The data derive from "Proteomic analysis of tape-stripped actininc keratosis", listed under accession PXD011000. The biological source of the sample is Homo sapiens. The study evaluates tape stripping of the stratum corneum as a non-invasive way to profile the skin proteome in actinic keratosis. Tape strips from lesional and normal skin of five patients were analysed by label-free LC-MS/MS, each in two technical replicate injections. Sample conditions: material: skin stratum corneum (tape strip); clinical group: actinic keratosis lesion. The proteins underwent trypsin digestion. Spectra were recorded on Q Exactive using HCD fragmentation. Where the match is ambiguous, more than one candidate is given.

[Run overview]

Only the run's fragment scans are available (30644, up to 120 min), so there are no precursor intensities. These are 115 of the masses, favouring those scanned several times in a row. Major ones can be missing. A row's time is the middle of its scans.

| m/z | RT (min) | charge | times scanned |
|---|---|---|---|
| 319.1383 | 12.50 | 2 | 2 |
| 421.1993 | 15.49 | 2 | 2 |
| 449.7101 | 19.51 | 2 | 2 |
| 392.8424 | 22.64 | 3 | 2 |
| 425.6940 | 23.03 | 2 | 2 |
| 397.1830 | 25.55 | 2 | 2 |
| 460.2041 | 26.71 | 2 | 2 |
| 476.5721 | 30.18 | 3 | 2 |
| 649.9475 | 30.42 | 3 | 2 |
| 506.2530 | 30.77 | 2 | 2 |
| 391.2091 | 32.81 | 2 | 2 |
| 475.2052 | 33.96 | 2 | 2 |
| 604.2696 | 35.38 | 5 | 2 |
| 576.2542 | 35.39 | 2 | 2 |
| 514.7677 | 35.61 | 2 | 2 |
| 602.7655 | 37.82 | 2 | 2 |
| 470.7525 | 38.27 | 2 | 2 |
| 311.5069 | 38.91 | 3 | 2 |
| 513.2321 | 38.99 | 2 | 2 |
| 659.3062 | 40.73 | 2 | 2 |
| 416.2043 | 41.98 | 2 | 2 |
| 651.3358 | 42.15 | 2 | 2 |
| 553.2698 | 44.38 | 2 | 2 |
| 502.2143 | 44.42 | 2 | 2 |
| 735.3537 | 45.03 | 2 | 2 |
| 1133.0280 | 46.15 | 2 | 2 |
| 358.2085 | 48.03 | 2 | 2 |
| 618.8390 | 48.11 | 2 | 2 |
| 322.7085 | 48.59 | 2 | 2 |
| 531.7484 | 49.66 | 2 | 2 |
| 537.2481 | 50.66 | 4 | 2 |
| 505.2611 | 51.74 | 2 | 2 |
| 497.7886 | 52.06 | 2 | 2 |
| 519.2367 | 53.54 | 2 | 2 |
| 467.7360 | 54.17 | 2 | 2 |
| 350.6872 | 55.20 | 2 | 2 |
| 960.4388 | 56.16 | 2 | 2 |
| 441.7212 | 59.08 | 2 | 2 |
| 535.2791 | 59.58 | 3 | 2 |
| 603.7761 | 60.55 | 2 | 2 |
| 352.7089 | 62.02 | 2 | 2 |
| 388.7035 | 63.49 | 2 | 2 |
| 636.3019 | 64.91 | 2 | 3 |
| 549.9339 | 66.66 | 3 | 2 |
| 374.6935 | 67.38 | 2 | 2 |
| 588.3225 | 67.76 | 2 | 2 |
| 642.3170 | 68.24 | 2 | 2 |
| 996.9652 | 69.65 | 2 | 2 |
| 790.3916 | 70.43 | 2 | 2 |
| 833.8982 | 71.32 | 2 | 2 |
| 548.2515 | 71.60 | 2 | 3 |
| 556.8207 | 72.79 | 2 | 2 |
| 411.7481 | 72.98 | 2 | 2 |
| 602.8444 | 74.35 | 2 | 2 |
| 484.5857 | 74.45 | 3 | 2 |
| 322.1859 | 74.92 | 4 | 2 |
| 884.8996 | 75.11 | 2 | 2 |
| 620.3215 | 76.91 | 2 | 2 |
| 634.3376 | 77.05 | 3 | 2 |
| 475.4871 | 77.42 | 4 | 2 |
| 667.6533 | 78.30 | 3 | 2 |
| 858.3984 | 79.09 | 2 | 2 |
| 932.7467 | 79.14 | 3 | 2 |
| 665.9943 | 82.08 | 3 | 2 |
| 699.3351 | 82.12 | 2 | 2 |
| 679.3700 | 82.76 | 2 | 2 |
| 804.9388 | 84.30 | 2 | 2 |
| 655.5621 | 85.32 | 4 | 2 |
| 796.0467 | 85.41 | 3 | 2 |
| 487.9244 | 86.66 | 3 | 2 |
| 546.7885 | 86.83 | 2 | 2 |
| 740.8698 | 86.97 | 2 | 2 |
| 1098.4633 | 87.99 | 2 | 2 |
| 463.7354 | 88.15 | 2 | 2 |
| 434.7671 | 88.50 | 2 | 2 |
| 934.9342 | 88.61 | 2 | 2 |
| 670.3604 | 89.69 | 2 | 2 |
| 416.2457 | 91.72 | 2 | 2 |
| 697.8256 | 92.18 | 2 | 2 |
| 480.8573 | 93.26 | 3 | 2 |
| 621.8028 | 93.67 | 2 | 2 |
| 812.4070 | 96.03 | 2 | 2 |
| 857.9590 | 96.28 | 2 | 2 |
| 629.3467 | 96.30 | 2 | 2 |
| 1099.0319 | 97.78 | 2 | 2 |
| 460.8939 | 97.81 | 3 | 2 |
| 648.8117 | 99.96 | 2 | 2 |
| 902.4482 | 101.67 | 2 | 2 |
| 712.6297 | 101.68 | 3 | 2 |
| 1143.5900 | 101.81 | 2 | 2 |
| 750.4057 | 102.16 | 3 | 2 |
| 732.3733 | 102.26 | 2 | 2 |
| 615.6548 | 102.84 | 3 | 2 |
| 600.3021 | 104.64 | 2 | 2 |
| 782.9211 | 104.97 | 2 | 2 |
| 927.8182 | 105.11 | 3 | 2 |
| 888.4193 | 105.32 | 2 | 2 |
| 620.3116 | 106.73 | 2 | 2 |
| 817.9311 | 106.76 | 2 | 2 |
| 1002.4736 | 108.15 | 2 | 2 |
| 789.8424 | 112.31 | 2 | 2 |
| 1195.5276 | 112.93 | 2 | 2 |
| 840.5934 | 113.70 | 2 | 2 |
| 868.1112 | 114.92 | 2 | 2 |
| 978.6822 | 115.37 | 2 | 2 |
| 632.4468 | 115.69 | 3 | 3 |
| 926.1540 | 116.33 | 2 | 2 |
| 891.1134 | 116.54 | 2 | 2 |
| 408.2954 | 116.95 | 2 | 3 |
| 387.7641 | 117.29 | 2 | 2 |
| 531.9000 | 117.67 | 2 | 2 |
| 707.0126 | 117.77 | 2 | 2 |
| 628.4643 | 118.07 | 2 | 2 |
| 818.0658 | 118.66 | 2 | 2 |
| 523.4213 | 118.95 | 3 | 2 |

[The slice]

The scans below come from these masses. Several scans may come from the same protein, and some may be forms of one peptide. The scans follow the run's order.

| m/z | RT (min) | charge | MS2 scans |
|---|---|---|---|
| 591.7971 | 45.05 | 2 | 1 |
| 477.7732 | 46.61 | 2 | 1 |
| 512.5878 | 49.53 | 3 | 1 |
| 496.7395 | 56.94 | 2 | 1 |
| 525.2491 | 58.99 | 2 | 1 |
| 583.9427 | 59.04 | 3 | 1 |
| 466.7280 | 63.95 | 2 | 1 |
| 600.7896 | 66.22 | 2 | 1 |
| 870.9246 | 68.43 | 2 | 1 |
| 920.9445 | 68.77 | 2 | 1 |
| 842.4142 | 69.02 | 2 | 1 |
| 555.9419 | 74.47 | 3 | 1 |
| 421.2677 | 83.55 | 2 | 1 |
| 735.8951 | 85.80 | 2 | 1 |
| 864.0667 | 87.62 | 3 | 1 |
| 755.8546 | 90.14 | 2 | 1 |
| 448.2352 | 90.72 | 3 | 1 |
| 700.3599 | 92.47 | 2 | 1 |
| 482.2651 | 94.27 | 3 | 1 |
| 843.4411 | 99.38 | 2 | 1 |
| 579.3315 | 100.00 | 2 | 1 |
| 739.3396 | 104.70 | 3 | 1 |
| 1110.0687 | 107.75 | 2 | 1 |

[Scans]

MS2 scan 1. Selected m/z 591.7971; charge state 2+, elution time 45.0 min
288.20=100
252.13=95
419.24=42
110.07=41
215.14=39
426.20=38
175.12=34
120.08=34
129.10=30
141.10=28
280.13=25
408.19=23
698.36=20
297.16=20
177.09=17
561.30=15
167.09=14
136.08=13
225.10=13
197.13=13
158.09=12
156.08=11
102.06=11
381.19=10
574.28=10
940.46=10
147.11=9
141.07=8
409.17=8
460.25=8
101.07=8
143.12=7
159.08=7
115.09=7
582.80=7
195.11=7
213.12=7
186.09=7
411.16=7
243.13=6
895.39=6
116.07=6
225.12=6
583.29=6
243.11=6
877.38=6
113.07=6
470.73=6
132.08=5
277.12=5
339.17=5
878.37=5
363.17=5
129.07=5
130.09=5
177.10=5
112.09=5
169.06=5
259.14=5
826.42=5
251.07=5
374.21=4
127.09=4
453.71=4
Assignment: EINQHTGDLR (prob. 0.99)
Source protein: Desmocollin-1 (DSC1, Q08554)
What each peak is:
101.07 immonium Q
102.06 a1
110.07 immonium H
112.09 immonium R-NH3
158.09 y1-NH3
175.12 y1
215.14 a2
225.12 b2-H2O
243.13 b2
288.20 y2
339.17 b3-H2O
411.16 internal HTGD
460.25 y4
470.73 y8++
561.30 y5
582.80 precursor-H2O++
583.29 precursor-NH3++
698.36 y6
826.42 y7
877.38 b8-H2O
878.37 b8-NH3
895.39 b8
940.46 y8

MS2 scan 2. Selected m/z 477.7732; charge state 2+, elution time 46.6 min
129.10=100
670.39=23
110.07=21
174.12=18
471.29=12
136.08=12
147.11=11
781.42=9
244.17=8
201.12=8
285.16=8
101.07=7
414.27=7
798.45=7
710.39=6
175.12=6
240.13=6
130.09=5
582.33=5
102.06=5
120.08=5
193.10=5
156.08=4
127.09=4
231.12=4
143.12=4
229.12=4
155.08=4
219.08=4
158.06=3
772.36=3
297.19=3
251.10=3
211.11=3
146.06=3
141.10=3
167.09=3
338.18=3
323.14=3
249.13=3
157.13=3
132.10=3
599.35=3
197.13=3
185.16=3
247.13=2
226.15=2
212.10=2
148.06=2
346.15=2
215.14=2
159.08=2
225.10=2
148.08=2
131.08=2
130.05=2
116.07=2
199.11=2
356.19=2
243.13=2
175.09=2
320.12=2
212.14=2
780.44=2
Assignment: [Carbamidomethyl]-VQAQGPGLK (prob. 0.90)
Source protein: Filamin-B (FLNB, O75369)
What each peak is:
101.07 immonium Q
127.09 internal GP-CO
129.10 a1
130.09 y1-NH3
147.11 y1
155.08 internal GP
212.10 internal GPG
285.16 b2
338.18 b3-H2O
356.19 b3
414.27 y4
471.29 y5
582.33 y6-NH3
599.35 y6
670.39 y7
781.42 y8-NH3
798.45 y8

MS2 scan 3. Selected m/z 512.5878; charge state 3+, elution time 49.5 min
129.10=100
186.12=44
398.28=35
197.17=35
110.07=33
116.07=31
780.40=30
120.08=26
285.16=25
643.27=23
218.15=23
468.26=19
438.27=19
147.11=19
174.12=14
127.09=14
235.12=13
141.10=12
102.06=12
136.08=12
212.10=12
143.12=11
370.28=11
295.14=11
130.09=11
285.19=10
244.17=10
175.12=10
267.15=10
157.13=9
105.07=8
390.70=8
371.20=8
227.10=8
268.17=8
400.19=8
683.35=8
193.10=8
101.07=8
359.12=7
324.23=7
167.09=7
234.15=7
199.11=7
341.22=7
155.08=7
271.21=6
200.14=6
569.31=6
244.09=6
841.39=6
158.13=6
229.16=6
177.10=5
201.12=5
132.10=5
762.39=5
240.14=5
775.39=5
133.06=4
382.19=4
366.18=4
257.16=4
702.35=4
Assignment: [Carbamidomethyl]-VQDQDLPNTPHSK (prob. 0.75) or something else (prob. 0.25)
Source protein: Desmocollin-1 (DSC1, Q08554), if the peptide is right
What each peak is:
101.07 immonium Q
110.07 immonium H
129.10 a1
130.09 y1-NH3
147.11 y1
177.10 y3-H2O++
234.15 y2
257.16 a2
267.15 b2-H2O
285.16 b2
359.12 internal DQD
371.20 y3
382.19 y7-NH3++
390.70 y7++
400.19 b3
468.26 y4
569.31 y5
643.27 b5
683.35 y6
762.39 y7-H2O
780.40 y7

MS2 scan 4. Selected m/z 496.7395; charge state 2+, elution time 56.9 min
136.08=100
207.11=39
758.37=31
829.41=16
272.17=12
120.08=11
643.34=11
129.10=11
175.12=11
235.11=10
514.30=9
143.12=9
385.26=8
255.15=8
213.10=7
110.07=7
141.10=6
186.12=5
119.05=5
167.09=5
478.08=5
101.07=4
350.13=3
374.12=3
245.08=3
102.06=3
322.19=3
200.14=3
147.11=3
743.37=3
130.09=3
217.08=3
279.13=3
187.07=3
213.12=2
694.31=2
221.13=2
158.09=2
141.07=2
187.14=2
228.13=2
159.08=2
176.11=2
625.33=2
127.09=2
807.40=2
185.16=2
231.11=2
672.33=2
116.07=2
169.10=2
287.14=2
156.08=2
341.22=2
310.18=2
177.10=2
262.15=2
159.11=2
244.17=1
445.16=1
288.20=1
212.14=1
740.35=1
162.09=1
Assignment: YADEEIPR (prob. 0.99)
Source protein: Filamin-B (FLNB, O75369)
What each peak is:
102.06 immonium E
136.08 immonium Y
158.09 y1-NH3
159.08 internal AD-CO
175.12 y1
187.07 internal AD
207.11 a2
217.08 internal DE-CO
235.11 b2
245.08 internal DE
255.15 y2-NH3
272.17 y2
350.13 b3
374.12 internal DEE
385.26 y3
445.16 internal ADEE
514.30 y4
625.33 y5-H2O
643.34 y5
740.35 y6-H2O
758.37 y6
829.41 y7

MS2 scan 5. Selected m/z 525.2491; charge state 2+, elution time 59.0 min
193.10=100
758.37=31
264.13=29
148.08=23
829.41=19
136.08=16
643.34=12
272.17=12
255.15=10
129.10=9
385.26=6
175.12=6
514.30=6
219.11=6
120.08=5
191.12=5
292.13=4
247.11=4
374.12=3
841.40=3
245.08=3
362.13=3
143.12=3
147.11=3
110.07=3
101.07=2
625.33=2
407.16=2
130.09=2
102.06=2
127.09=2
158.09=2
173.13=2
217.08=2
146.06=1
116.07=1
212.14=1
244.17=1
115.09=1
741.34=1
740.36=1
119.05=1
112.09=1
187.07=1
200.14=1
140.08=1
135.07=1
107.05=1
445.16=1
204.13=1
Compared with scan 4, this peptide measures about 57.02 Da heavier. Shared peaks include that scan's y1, y2, y3, y4, y5, y6 and y7. Moved by the same mass: that scan's b2 to 292.13, b3 to 407.16.
Assignment: [Carbamidomethyl]-YADEEIPR (prob. 0.85) or something else (prob. 0.15)
Source protein: Filamin-B (FLNB, O75369)
What each peak is:
102.06 immonium E
112.09 immonium R-NH3
136.08 immonium Y
158.09 y1-NH3
175.12 y1
187.07 internal AD
193.10 a1
217.08 internal DE-CO
245.08 internal DE
255.15 y2-NH3
264.13 a2
272.17 y2
292.13 b2
374.12 internal DEE
385.26 y3
407.16 b3
445.16 internal ADEE
514.30 y4
625.33 y5-H2O
643.34 y5
740.36 y6-H2O
741.34 y6-NH3
758.37 y6
829.41 y7

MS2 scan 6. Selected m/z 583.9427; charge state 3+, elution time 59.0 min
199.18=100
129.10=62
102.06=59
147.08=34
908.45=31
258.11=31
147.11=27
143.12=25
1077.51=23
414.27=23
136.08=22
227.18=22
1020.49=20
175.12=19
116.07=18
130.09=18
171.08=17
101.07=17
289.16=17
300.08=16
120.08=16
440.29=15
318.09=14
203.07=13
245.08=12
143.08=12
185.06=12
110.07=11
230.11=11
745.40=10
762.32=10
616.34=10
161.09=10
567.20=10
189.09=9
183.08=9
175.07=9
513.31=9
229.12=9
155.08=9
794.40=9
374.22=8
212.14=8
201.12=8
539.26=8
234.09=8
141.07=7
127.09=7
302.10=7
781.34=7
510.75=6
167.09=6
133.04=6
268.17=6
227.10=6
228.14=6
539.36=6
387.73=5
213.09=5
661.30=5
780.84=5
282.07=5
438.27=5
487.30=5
Assignment: IIDSDEGPEC[Carbamidomethyl]H[Carbamidomethyl]PPVK (prob. 0.90)
Source protein: Desmocollin-1 (DSC1, Q08554)
What each peak is:
102.06 immonium E
110.07 immonium H
129.10 y1-H2O
130.09 y1-NH3
133.04 immonium C(cam)
147.11 y1
199.18 a2
227.18 b2
300.08 internal DSD-H2O
302.10 internal DEG
318.09 internal DSD
440.29 y4
510.75 y8++
539.26 y9++
661.30 y11++
762.32 y13++
794.40 y6
1020.49 y8
1077.51 y9

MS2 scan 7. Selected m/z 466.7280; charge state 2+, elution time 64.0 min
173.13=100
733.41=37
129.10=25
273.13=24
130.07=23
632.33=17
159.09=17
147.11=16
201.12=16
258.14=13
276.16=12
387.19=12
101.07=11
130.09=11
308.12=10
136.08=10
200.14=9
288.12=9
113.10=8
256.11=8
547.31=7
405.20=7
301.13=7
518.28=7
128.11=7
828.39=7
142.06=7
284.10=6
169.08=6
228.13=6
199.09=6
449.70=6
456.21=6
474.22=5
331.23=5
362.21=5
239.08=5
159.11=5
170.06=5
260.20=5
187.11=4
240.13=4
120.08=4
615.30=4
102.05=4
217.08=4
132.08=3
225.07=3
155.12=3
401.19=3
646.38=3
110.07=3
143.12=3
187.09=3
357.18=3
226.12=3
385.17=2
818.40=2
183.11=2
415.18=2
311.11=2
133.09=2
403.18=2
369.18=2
Assignment: NWNIEEK (prob. 0.99)
Source protein: Desmocollin-1 (DSC1, Q08554)
What each peak is:
102.05 immonium E
129.10 y1-H2O
130.09 y1-NH3
147.11 y1
159.09 immonium W
258.14 y2-H2O
273.13 a2
276.16 y2
284.10 b2-NH3
301.13 b2
357.18 internal NIE
387.19 y3-H2O
401.19 y6-NH3++
405.20 y3
415.18 b3
518.28 y4
615.30 y5-NH3
632.33 y5
818.40 y6

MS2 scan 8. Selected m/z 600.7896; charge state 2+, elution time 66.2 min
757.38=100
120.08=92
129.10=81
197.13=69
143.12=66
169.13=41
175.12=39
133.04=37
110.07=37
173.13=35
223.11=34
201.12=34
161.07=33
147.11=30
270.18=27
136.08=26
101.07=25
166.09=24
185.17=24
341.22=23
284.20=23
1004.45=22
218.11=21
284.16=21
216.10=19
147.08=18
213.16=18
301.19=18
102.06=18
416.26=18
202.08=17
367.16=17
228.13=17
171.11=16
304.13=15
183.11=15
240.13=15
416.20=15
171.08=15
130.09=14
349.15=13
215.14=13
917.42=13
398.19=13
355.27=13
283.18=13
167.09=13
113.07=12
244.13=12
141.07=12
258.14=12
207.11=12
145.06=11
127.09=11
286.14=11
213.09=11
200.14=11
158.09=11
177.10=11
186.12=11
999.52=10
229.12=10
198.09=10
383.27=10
Assignment: [Delta:H(2)C(2)]-LGSC[Carbamidomethyl]PEDQLR (prob. 0.80) or something else (prob. 0.20)
Source protein: WAP four-disulfide core domain protein 5 (WFDC5, Q8TCV5), if the peptide is right
What each peak is:
101.07 immonium Q
102.06 immonium E
133.04 immonium C(cam)
158.09 y1-NH3
169.13 a2
175.12 y1
197.13 b2
284.16 b3
416.26 y3
757.38 y6
917.42 y7
1004.45 y8

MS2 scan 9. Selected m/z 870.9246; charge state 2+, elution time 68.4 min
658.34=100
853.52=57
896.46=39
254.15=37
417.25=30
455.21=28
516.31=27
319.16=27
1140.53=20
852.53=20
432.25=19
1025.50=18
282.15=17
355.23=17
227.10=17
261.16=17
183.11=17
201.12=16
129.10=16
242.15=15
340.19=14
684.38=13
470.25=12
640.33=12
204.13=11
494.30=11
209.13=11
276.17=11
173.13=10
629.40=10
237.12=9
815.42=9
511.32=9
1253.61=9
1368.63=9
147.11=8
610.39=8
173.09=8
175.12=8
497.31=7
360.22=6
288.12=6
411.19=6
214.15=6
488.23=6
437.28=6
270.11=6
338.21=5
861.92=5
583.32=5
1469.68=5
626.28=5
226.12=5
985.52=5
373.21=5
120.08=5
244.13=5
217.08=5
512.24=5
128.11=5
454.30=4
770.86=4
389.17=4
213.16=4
Assignment: VTATDLDEPDTLH[Carbamidomethyl]TR (prob. 0.90)
Source protein: Desmocollin-1 (DSC1, Q08554)
What each peak is:
173.13 a2
175.12 y1
183.11 b2-H2O
201.12 b2
254.15 b3-H2O
270.11 internal ATD-H2O
276.17 y2
288.12 internal ATD
373.21 b4
389.17 internal TATD
455.21 internal LDEP
470.25 y3
488.23 b5
684.38 y5
770.86 y13++
861.92 precursor-H2O++
896.46 y7
1025.50 y8
1140.53 y9
1253.61 y10
1368.63 y11
1469.68 y12

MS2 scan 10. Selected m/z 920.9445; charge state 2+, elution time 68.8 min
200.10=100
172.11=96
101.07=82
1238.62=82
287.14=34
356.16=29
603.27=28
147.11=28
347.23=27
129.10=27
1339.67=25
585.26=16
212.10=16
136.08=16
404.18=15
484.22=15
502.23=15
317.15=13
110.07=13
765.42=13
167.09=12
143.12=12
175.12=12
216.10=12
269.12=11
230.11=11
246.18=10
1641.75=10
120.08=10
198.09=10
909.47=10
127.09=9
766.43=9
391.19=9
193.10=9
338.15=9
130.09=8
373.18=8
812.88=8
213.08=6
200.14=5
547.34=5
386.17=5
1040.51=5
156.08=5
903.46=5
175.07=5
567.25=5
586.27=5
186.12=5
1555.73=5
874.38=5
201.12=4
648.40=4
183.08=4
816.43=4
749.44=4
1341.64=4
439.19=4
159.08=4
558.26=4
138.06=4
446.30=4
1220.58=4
Assignment: [Carbamidomethyl]-AASSQTPTMC[Carbamidomethyl]TTTVTVK (prob. 0.70) or something else (prob. 0.30)
Source protein: Desmocollin-1 (DSC1, Q08554), if the peptide is right
What each peak is:
101.07 a1
129.10 y1-H2O
130.09 y1-NH3
147.11 y1
159.08 internal AS
172.11 a2
175.07 internal SS
198.09 internal SQ-H2O
200.10 b2
201.12 internal TV
212.10 internal QT-H2O
216.10 internal SQ
230.11 internal QT
246.18 y2
269.12 b3-H2O
287.14 b3
317.15 internal SQT
347.23 y3
356.16 b4-H2O
404.18 internal SSQT
446.30 y4
484.22 b5-H2O
502.23 b5
547.34 y5
585.26 b6-H2O
603.27 b6
648.40 y6
749.44 y7
812.88 y15-NH3++
909.47 y8
1040.51 y9
1238.62 y11
1339.67 y12

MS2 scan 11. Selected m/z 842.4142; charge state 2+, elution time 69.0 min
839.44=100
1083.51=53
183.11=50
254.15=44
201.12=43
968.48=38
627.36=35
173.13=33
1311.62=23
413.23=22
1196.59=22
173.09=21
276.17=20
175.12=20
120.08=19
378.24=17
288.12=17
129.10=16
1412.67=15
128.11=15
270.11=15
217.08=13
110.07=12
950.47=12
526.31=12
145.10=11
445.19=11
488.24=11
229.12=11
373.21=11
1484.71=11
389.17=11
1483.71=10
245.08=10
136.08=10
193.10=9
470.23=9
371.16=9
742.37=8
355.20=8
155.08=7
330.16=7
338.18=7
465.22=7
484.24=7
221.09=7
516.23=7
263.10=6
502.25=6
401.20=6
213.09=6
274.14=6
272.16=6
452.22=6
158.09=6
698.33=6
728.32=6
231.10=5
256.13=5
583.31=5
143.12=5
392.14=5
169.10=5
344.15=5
Against scan 9, this peptide measures about 57.02 Da lighter. The peaks in common include that scan's b2, b4, b5, y1 and y2. Moved by the same mass: that scan's y3 to 413.23, y5 to 627.36, y7 to 839.44, y8 to 968.48, y9 to 1083.51.
Assignment: VTATDLDEPDTLHTR (prob. 0.99)
Source protein: Desmocollin-1 (DSC1, Q08554)
What each peak is:
110.07 immonium H
145.10 internal TA-CO
155.08 internal TA-H2O
158.09 y1-NH3
173.09 internal TA
173.13 a2
175.12 y1
183.11 b2-H2O
201.12 b2
213.09 internal PD
217.08 internal TD
229.12 internal DL
245.08 internal DE
254.15 b3-H2O
256.13 internal TAT-H2O
270.11 internal ATD-H2O
272.16 b3
274.14 internal TAT
276.17 y2
288.12 internal ATD
330.16 internal TDL
344.15 internal DLD
355.20 b4-H2O
373.21 b4
389.17 internal TATD
401.20 internal ATDL
413.23 y3
445.19 internal TDLD
470.23 b5-H2O
488.24 b5
526.31 y4
583.31 b6-H2O
627.36 y5
698.33 b7-H2O
839.44 y7
950.47 y8-H2O
968.48 y8
1083.51 y9
1196.59 y10
1311.62 y11
1412.67 y12
1483.71 y13
1484.71 y13 iso1

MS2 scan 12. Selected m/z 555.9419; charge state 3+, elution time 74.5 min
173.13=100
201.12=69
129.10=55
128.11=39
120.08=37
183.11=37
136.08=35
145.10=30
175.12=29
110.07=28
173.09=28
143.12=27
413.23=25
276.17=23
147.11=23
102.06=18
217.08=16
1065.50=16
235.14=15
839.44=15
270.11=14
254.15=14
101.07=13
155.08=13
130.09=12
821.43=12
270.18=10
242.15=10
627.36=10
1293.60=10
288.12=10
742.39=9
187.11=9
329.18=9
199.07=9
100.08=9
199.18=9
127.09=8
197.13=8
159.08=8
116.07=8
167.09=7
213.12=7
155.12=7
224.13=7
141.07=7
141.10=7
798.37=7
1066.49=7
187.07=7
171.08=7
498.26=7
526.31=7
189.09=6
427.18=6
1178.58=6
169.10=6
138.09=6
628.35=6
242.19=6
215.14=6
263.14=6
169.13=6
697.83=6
Assignment: no peptide assigned

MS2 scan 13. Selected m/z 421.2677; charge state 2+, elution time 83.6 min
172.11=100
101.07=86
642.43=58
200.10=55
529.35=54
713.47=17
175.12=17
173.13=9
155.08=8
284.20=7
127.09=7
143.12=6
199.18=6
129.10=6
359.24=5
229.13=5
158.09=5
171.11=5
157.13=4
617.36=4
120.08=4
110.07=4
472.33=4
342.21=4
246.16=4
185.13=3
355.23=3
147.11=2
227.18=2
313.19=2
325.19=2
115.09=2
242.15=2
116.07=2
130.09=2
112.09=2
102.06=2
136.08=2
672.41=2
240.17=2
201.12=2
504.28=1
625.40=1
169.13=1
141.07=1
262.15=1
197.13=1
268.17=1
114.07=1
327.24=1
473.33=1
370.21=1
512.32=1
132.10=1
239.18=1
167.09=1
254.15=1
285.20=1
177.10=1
Assignment: [Carbamidomethyl]-AAIGLLAR (prob. 0.85) or something else (prob. 0.15)
Source protein: Adenine phosphoribosyltransferase (APRT, P07741)
What each peak is:
101.07 a1
112.09 immonium R-NH3
143.12 internal IG-CO
157.13 internal AI-CO
158.09 y1-NH3
171.11 internal IG
172.11 a2
175.12 y1
185.13 internal AI
199.18 internal LL-CO
200.10 b2
227.18 internal LL
229.13 y2-NH3
242.15 internal AIG
246.16 y2
284.20 internal IGL
313.19 b3
342.21 y3-NH3
355.23 internal AIGL
359.24 y3
370.21 b4
512.32 y5-NH3
529.35 y5
625.40 y6-NH3
642.43 y6
713.47 y7

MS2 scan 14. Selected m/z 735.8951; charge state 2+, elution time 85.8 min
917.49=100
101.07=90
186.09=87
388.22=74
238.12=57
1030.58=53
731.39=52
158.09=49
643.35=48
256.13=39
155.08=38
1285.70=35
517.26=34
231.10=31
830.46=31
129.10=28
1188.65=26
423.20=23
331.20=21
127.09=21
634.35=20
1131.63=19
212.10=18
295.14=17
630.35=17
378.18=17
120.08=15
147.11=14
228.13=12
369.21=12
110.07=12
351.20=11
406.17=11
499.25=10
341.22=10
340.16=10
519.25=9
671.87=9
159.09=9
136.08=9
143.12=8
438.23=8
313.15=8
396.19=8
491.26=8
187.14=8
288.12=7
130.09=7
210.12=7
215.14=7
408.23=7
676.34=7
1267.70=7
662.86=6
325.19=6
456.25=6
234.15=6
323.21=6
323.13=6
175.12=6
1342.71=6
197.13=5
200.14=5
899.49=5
Assignment: [Carbamidomethyl]-AGPGTLSVTIEGPSK (prob. 0.85) or something else (prob. 0.15)
Source protein: Filamin-B (FLNB, O75369)
What each peak is:
101.07 a1
127.09 internal GP-CO
129.10 y1-H2O
130.09 y1-NH3
147.11 y1
155.08 internal GP
158.09 a2
186.09 b2
187.14 internal TL-CO
197.13 internal TL-H2O
212.10 internal GPG
215.14 internal TL
234.15 y2
238.12 internal PGT-H2O
256.13 internal PGT
313.15 internal GPGT
331.20 y3
340.16 b4
369.21 internal PGTL
388.22 y4
423.20 b5-H2O
456.25 internal PGTLS
499.25 y5-H2O
517.26 y5
630.35 y6
634.35 y13-H2O++
643.35 y13++
662.86 y14-H2O++
671.87 y14++
731.39 y7
830.46 y8
899.49 y9-H2O
917.49 y9
1030.58 y10
1131.63 y11
1188.65 y12
1285.70 y13
1342.71 y14

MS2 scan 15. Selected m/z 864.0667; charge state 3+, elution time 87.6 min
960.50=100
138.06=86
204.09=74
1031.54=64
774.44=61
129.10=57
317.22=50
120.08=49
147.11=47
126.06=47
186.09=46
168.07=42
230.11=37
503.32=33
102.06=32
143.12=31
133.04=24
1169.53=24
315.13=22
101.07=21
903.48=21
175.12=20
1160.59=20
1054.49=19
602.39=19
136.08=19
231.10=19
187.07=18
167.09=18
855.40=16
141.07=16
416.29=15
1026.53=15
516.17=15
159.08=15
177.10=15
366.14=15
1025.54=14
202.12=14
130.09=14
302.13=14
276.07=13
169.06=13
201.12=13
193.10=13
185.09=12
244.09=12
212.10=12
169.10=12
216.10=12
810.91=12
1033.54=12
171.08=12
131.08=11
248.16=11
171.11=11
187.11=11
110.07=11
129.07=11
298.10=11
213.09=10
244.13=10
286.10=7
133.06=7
Assignment: ANEPTH[Carbamidomethyl]FTVDC[Carbamidomethyl]TEAGEGDVSVGIK (prob. 0.65) or something else (prob. 0.35)
Source protein: Filamin-B (FLNB, O75369), if the peptide is right
What each peak is:
101.07 internal AG-CO
102.06 immonium E
110.07 immonium H
120.08 immonium F
129.07 internal AG
129.10 y1-H2O
130.09 y1-NH3
133.04 immonium C(cam)
143.12 internal GI-CO
147.11 y1
159.08 internal GE-CO
169.06 b2-NH3
169.10 internal VS-H2O
171.11 internal GI
186.09 b2
187.07 internal GE
187.11 internal VS
201.12 internal TV
213.09 internal TE-H2O
216.10 internal NE-CO
231.10 internal TE
244.09 internal NE
244.13 internal SVG
276.07 internal DC[Carbamidomethyl]
298.10 b3-NH3
302.13 internal TEA
315.13 b3
317.22 y3
416.29 y4
503.32 y5
602.39 y6
774.44 y8
903.48 y9
960.50 y10
1031.54 y11
1054.49 b9
1160.59 y12
1169.53 b10

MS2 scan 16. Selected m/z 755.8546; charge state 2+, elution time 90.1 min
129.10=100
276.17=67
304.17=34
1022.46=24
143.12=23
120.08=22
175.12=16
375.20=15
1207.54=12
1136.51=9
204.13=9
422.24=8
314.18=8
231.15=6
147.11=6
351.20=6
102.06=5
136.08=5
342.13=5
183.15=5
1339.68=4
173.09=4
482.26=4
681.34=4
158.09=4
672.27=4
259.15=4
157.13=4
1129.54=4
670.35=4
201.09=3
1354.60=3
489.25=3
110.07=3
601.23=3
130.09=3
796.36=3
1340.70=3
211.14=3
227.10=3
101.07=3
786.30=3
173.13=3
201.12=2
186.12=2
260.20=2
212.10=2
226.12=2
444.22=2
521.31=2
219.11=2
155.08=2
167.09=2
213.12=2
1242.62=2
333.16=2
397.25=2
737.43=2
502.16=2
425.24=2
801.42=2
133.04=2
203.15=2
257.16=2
Assignment: [Carbamidomethyl]-VFANPEDC[Carbamidomethyl]VAFGK (prob. 0.90)
Source protein: Microsomal glutathione S-transferase 1 (MGST1, P10620)
What each peak is:
102.06 immonium E
120.08 immonium F
129.10 a1
130.09 y1-NH3
133.04 immonium C(cam)
147.11 y1
186.12 y2-H2O
204.13 y2
212.10 internal NP
219.11 internal FA
227.10 internal PE
276.17 a2
304.17 b2
333.16 internal FAN
342.13 internal PED
351.20 y3
375.20 b3
422.24 y4
489.25 b4
502.16 internal PEDC[Carbamidomethyl]
521.31 y5
672.27 internal PEDC[Carbamidomethyl]VA
681.34 y6
796.36 y7
1022.46 y9
1136.51 y10
1207.54 y11
1354.60 y12

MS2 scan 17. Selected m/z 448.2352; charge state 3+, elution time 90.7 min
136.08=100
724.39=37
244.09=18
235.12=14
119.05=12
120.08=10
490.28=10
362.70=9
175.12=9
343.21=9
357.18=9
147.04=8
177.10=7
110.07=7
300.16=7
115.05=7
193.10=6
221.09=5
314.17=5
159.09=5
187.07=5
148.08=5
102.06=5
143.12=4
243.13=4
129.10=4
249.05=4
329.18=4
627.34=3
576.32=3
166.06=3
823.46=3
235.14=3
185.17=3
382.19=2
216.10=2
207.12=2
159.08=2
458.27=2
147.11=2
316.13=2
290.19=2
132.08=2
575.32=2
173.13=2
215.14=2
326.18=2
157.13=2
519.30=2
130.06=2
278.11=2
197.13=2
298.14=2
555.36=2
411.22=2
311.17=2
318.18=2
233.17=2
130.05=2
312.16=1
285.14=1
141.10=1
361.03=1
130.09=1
Assignment: YGGELVPHFPAR (prob. 0.99)
Source protein: Filamin-B (FLNB, O75369)
What each peak is:
102.06 immonium E
110.07 immonium H
115.05 internal GG
120.08 immonium F
136.08 immonium Y
159.08 internal GE-CO
175.12 y1
187.07 internal GE
193.10 a2
197.13 internal VP
207.12 internal PH-CO
215.14 internal EL-CO
221.09 b2
235.12 internal PH
243.13 internal EL
244.09 internal GGE
278.11 b3
285.14 internal HF
300.16 internal GEL
314.17 y5++
326.18 y3-NH3
343.21 y3
357.18 internal GGEL
362.70 y6++
382.19 internal PHF
490.28 y4
627.34 y5
724.39 y6
823.46 y7

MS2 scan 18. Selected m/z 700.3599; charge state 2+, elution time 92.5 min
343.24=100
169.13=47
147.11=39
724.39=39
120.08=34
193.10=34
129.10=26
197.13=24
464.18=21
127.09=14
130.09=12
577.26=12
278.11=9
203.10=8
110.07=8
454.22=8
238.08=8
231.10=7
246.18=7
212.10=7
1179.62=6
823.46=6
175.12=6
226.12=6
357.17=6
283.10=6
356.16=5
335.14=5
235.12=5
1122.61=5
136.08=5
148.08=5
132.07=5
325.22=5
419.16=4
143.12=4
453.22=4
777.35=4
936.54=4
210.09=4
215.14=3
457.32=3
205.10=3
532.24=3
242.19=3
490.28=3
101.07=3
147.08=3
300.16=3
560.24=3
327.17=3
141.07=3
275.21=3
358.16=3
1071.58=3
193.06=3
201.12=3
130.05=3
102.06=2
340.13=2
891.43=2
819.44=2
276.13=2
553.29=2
Relative to scan 17, this peptide measures about 57.02 Da heavier. The peaks in common include scan 17's y1, y4, y6 and y7. Shifted by that mass: that scan's b2 to 278.11, b3 to 335.14.
Assignment: [Carbamidomethyl]-YGGELVPHFPAR (prob. 0.85) or something else (prob. 0.15)
Source protein: Filamin-B (FLNB, O75369)
What each peak is:
102.06 immonium E
110.07 immonium H
120.08 immonium F
136.08 immonium Y
175.12 y1
193.10 a1
278.11 b2
300.16 internal GEL
335.14 b3
464.18 b4
490.28 y4
553.29 y10-NH3++
577.26 b5
724.39 y6
823.46 y7
936.54 y8
1122.61 y10
1179.62 y11

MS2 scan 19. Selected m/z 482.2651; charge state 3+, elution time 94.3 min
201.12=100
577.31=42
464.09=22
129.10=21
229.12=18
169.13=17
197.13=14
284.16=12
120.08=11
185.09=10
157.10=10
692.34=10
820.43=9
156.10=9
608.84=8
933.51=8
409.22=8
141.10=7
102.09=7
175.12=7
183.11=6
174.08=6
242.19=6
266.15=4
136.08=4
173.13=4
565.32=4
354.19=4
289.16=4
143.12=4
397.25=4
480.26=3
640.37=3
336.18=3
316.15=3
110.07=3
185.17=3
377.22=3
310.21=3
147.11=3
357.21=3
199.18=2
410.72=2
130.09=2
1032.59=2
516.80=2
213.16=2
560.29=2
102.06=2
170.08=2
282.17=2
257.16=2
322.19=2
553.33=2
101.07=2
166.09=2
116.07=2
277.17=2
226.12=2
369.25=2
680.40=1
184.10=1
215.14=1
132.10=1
Assignment: DISPVLKDPASFR (prob. 0.99)
Source protein: Adenine phosphoribosyltransferase (APRT, P07741)
What each peak is:
120.08 immonium F
157.10 internal SP-CO
169.13 internal PV-CO
175.12 y1
185.09 internal SP
185.17 internal VL-CO
197.13 internal PV
201.12 a2
213.16 internal VL
229.12 b2
242.19 internal LK
266.15 internal SPV-H2O
284.16 internal SPV
289.16 y5++
310.21 internal PVL
316.15 b3
322.19 y2
357.21 internal LKD
377.22 y10+++
397.25 internal ISPV
409.22 y3
410.72 y7++
480.26 y4
516.80 y9++
553.33 internal PVLKD
560.29 y5-NH3
565.32 y10++
577.31 y5
608.84 y11++
692.34 y6
820.43 y7
933.51 y8
1032.59 y9

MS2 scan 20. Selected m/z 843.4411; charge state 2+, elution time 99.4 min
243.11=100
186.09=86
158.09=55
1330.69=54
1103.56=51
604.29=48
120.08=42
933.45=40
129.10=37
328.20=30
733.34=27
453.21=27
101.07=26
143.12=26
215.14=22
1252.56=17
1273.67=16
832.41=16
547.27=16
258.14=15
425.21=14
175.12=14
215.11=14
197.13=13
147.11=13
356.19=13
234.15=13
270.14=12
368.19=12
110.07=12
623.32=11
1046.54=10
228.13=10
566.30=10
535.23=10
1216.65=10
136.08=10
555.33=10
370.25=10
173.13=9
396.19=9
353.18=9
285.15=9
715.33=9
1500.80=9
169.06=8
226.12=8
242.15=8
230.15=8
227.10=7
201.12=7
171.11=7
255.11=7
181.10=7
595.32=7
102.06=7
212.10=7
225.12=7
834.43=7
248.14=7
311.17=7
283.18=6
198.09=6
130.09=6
Assignment: [Carbamidomethyl]-GAGIGGLGITVEGPSESK (prob. 0.30) or something else (prob. 0.70)
Source protein: Filamin-B (FLNB, O75369), if the peptide is right
What each peak is:
102.06 immonium E
129.10 y1-H2O
130.09 y1-NH3
143.12 internal GI-CO
147.11 y1
158.09 a2
171.11 internal GI
173.13 internal TV-CO
186.09 b2
197.13 internal IT-H2O
201.12 internal TV
215.11 a3
215.14 internal IT
228.13 internal GIG
234.15 y2
242.15 internal AGI
243.11 b3
285.15 internal GIGG
328.20 a4
356.19 b4
547.27 y5
604.29 y6
715.33 y7-H2O
733.34 y7
832.41 y8
834.43 precursor-H2O++
933.45 y9
1046.54 y10
1103.56 y11
1216.65 y12
1273.67 y13
1330.69 y14
1500.80 y16

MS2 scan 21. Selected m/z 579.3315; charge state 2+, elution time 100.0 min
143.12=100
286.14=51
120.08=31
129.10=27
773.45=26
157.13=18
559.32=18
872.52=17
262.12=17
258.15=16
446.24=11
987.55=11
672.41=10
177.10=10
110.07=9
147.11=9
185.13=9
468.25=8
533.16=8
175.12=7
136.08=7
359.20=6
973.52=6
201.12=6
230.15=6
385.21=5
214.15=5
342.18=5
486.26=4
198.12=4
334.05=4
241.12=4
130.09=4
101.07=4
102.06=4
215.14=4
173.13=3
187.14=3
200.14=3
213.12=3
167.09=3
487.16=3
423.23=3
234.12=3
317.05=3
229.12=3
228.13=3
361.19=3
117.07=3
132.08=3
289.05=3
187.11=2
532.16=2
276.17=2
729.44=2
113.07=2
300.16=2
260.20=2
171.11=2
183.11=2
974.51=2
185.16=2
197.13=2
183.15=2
Assignment: [Carbamidomethyl]-LDVTILSPSR (prob. 0.85) or something else (prob. 0.15)
Source protein: Filamin-B (FLNB, O75369)
What each peak is:
143.12 a1
171.11 b1
173.13 internal VT-CO
175.12 y1
183.11 internal VT-H2O
187.14 internal TI-CO
197.13 internal TI-H2O
201.12 internal VT
215.14 internal TI
258.15 a2
286.14 b2
342.18 y3-NH3
359.20 y3
385.21 b3
446.24 y4
468.25 b4-H2O
486.26 b4
559.32 y5
672.41 y6
773.45 y7
872.52 y8
987.55 y9

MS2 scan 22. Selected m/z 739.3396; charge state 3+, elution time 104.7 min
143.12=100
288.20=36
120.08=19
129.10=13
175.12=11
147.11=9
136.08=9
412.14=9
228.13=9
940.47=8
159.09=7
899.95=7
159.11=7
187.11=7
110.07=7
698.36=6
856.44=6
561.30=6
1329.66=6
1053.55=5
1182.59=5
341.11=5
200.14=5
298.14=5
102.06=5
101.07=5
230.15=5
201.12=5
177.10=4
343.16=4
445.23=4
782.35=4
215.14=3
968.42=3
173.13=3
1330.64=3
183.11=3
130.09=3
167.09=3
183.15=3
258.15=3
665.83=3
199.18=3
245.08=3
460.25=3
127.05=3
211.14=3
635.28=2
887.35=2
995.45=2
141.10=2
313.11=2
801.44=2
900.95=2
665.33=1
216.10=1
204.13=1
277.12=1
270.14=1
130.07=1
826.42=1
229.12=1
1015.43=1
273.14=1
Compared with scan 1, the neutral mass is about 1033.42 Da heavier. The peaks in common include scan 1's y1, y2, y4, y5, y6, y7 and y8.
Assignment: [Carbamidomethyl]-LGDEDNWFEINQHTGDLR (prob. 0.70) or something else (prob. 0.30)
Source protein: Desmocollin-1 (DSC1, Q08554), if the peptide is right
What each peak is:
101.07 immonium Q
102.06 immonium E
110.07 immonium H
120.08 immonium F
143.12 a1
159.09 immonium W
175.12 y1
200.14 a2
201.12 internal DL-CO
228.13 b2
229.12 internal DL
245.08 internal DE
277.12 internal FE
288.20 y2
343.16 b3
460.25 y4
561.30 y5
665.33 y11++
698.36 y6
826.42 y7
887.35 b7
940.47 y8
1053.55 y9
1182.59 y10
1329.66 y11

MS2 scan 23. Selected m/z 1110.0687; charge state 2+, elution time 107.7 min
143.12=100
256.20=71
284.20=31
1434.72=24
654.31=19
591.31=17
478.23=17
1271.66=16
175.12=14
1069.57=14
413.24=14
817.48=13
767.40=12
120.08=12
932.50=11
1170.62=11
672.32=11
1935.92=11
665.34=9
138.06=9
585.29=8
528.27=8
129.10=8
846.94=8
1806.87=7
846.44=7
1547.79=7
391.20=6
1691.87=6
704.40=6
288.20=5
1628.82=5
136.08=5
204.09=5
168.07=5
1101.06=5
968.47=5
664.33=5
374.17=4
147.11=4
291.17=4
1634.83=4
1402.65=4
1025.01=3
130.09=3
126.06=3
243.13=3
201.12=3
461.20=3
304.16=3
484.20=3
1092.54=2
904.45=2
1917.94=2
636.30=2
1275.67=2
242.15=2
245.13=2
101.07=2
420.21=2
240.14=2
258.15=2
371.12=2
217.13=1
Assignment: [Carbamidomethyl]-ILEDGSIYTTHDLILSSER (prob. 0.85) or something else (prob. 0.15)
Source protein: Desmocollin-1 (DSC1, Q08554)
What each peak is:
136.08 immonium Y
143.12 a1
175.12 y1
201.12 internal SI
240.14 internal GSI-H2O
243.13 internal LE
256.20 a2
258.15 internal GSI
284.20 b2
304.16 y2
374.17 y3-NH3
391.20 y3
413.24 b3
461.20 y4-NH3
478.23 y4
528.27 b4
585.29 b5
591.31 y5
654.31 b6-H2O
672.32 b6
704.40 y6
767.40 b7-H2O
817.48 y7
846.44 y15++
846.94 y15++ iso1
932.50 y8
968.47 y17++
1025.01 y18++
1069.57 y9
1101.06 precursor-H2O++
1170.62 y10
1271.66 y11
1402.65 b12
1434.72 y12
1547.79 y13
1628.82 b14
1634.83 y14
1691.87 y15
1806.87 y16
1917.94 y17-H2O
1935.92 y17

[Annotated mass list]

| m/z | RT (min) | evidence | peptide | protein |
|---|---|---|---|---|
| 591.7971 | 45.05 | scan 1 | EINQHTGDLR | DSC1 |
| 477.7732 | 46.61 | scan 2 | [Carbamidomethyl]-VQAQGPGLK | FLNB |
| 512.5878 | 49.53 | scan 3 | [Carbamidomethyl]-VQDQDLPNTPHSK (uncertain) | DSC1, if the peptide is right |
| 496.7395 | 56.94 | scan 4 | YADEEIPR | FLNB |
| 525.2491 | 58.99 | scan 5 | [Carbamidomethyl]-YADEEIPR | FLNB |
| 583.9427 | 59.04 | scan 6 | IIDSDEGPEC[Carbamidomethyl]H[Carbamidomethyl]PPVK | DSC1 |
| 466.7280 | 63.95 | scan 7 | NWNIEEK | DSC1 |
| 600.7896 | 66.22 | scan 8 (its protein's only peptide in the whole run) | [Delta:H(2)C(2)]-LGSC[Carbamidomethyl]PEDQLR (uncertain) | WFDC5, if the peptide is right (rests on one peptide) |
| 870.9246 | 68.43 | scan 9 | VTATDLDEPDTLH[Carbamidomethyl]TR | DSC1 |
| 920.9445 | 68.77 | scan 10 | [Carbamidomethyl]-AASSQTPTMC[Carbamidomethyl]TTTVTVK (uncertain) | DSC1, if the peptide is right |
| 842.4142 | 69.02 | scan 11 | VTATDLDEPDTLHTR | DSC1 |
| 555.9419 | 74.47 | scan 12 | unassigned | - |
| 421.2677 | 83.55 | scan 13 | [Carbamidomethyl]-AAIGLLAR | APRT |
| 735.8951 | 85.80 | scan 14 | [Carbamidomethyl]-AGPGTLSVTIEGPSK | FLNB |
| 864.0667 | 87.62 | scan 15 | ANEPTH[Carbamidomethyl]FTVDC[Carbamidomethyl]TEAGEGDVSVGIK (uncertain) | FLNB, if the peptide is right |
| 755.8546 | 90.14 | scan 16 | [Carbamidomethyl]-VFANPEDC[Carbamidomethyl]VAFGK | MGST1 |
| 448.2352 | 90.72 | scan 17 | YGGELVPHFPAR | FLNB |
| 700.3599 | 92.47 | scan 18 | [Carbamidomethyl]-YGGELVPHFPAR | FLNB |
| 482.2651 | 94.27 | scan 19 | DISPVLKDPASFR | APRT |
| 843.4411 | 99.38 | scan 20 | [Carbamidomethyl]-GAGIGGLGITVEGPSESK (only a guess) | FLNB, if the peptide is right |
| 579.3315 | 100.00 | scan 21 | [Carbamidomethyl]-LDVTILSPSR | FLNB |
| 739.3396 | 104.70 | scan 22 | [Carbamidomethyl]-LGDEDNWFEINQHTGDLR (uncertain) | DSC1, if the peptide is right |
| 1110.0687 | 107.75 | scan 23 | [Carbamidomethyl]-ILEDGSIYTTHDLILSSER | DSC1 |

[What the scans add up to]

- Scans 1, 6, 7, 9, 11 and 23: 5 peptides of Desmocollin-1 (DSC1, Q08554). These scans cover residues 71-89, 264-278, 462-476, 519-528 and 618-624 of its 894 residues. Scans 3, 10 and 22 may belong here too.
- Scans 2, 4, 5, 14, 17, 18 and 21: 5 peptides of Filamin-B (FLNB, O75369). These scans cover residues 977-986, 1208-1219, 1331-1339, 1497-1504 and 2412-2426 of its 2602 residues. Scans 15 and 20 may belong here too.
- Scans 13 and 19: 2 peptides of Adenine phosphoribosyltransferase (APRT, P07741). These scans cover residues 28-48 of its 180 residues.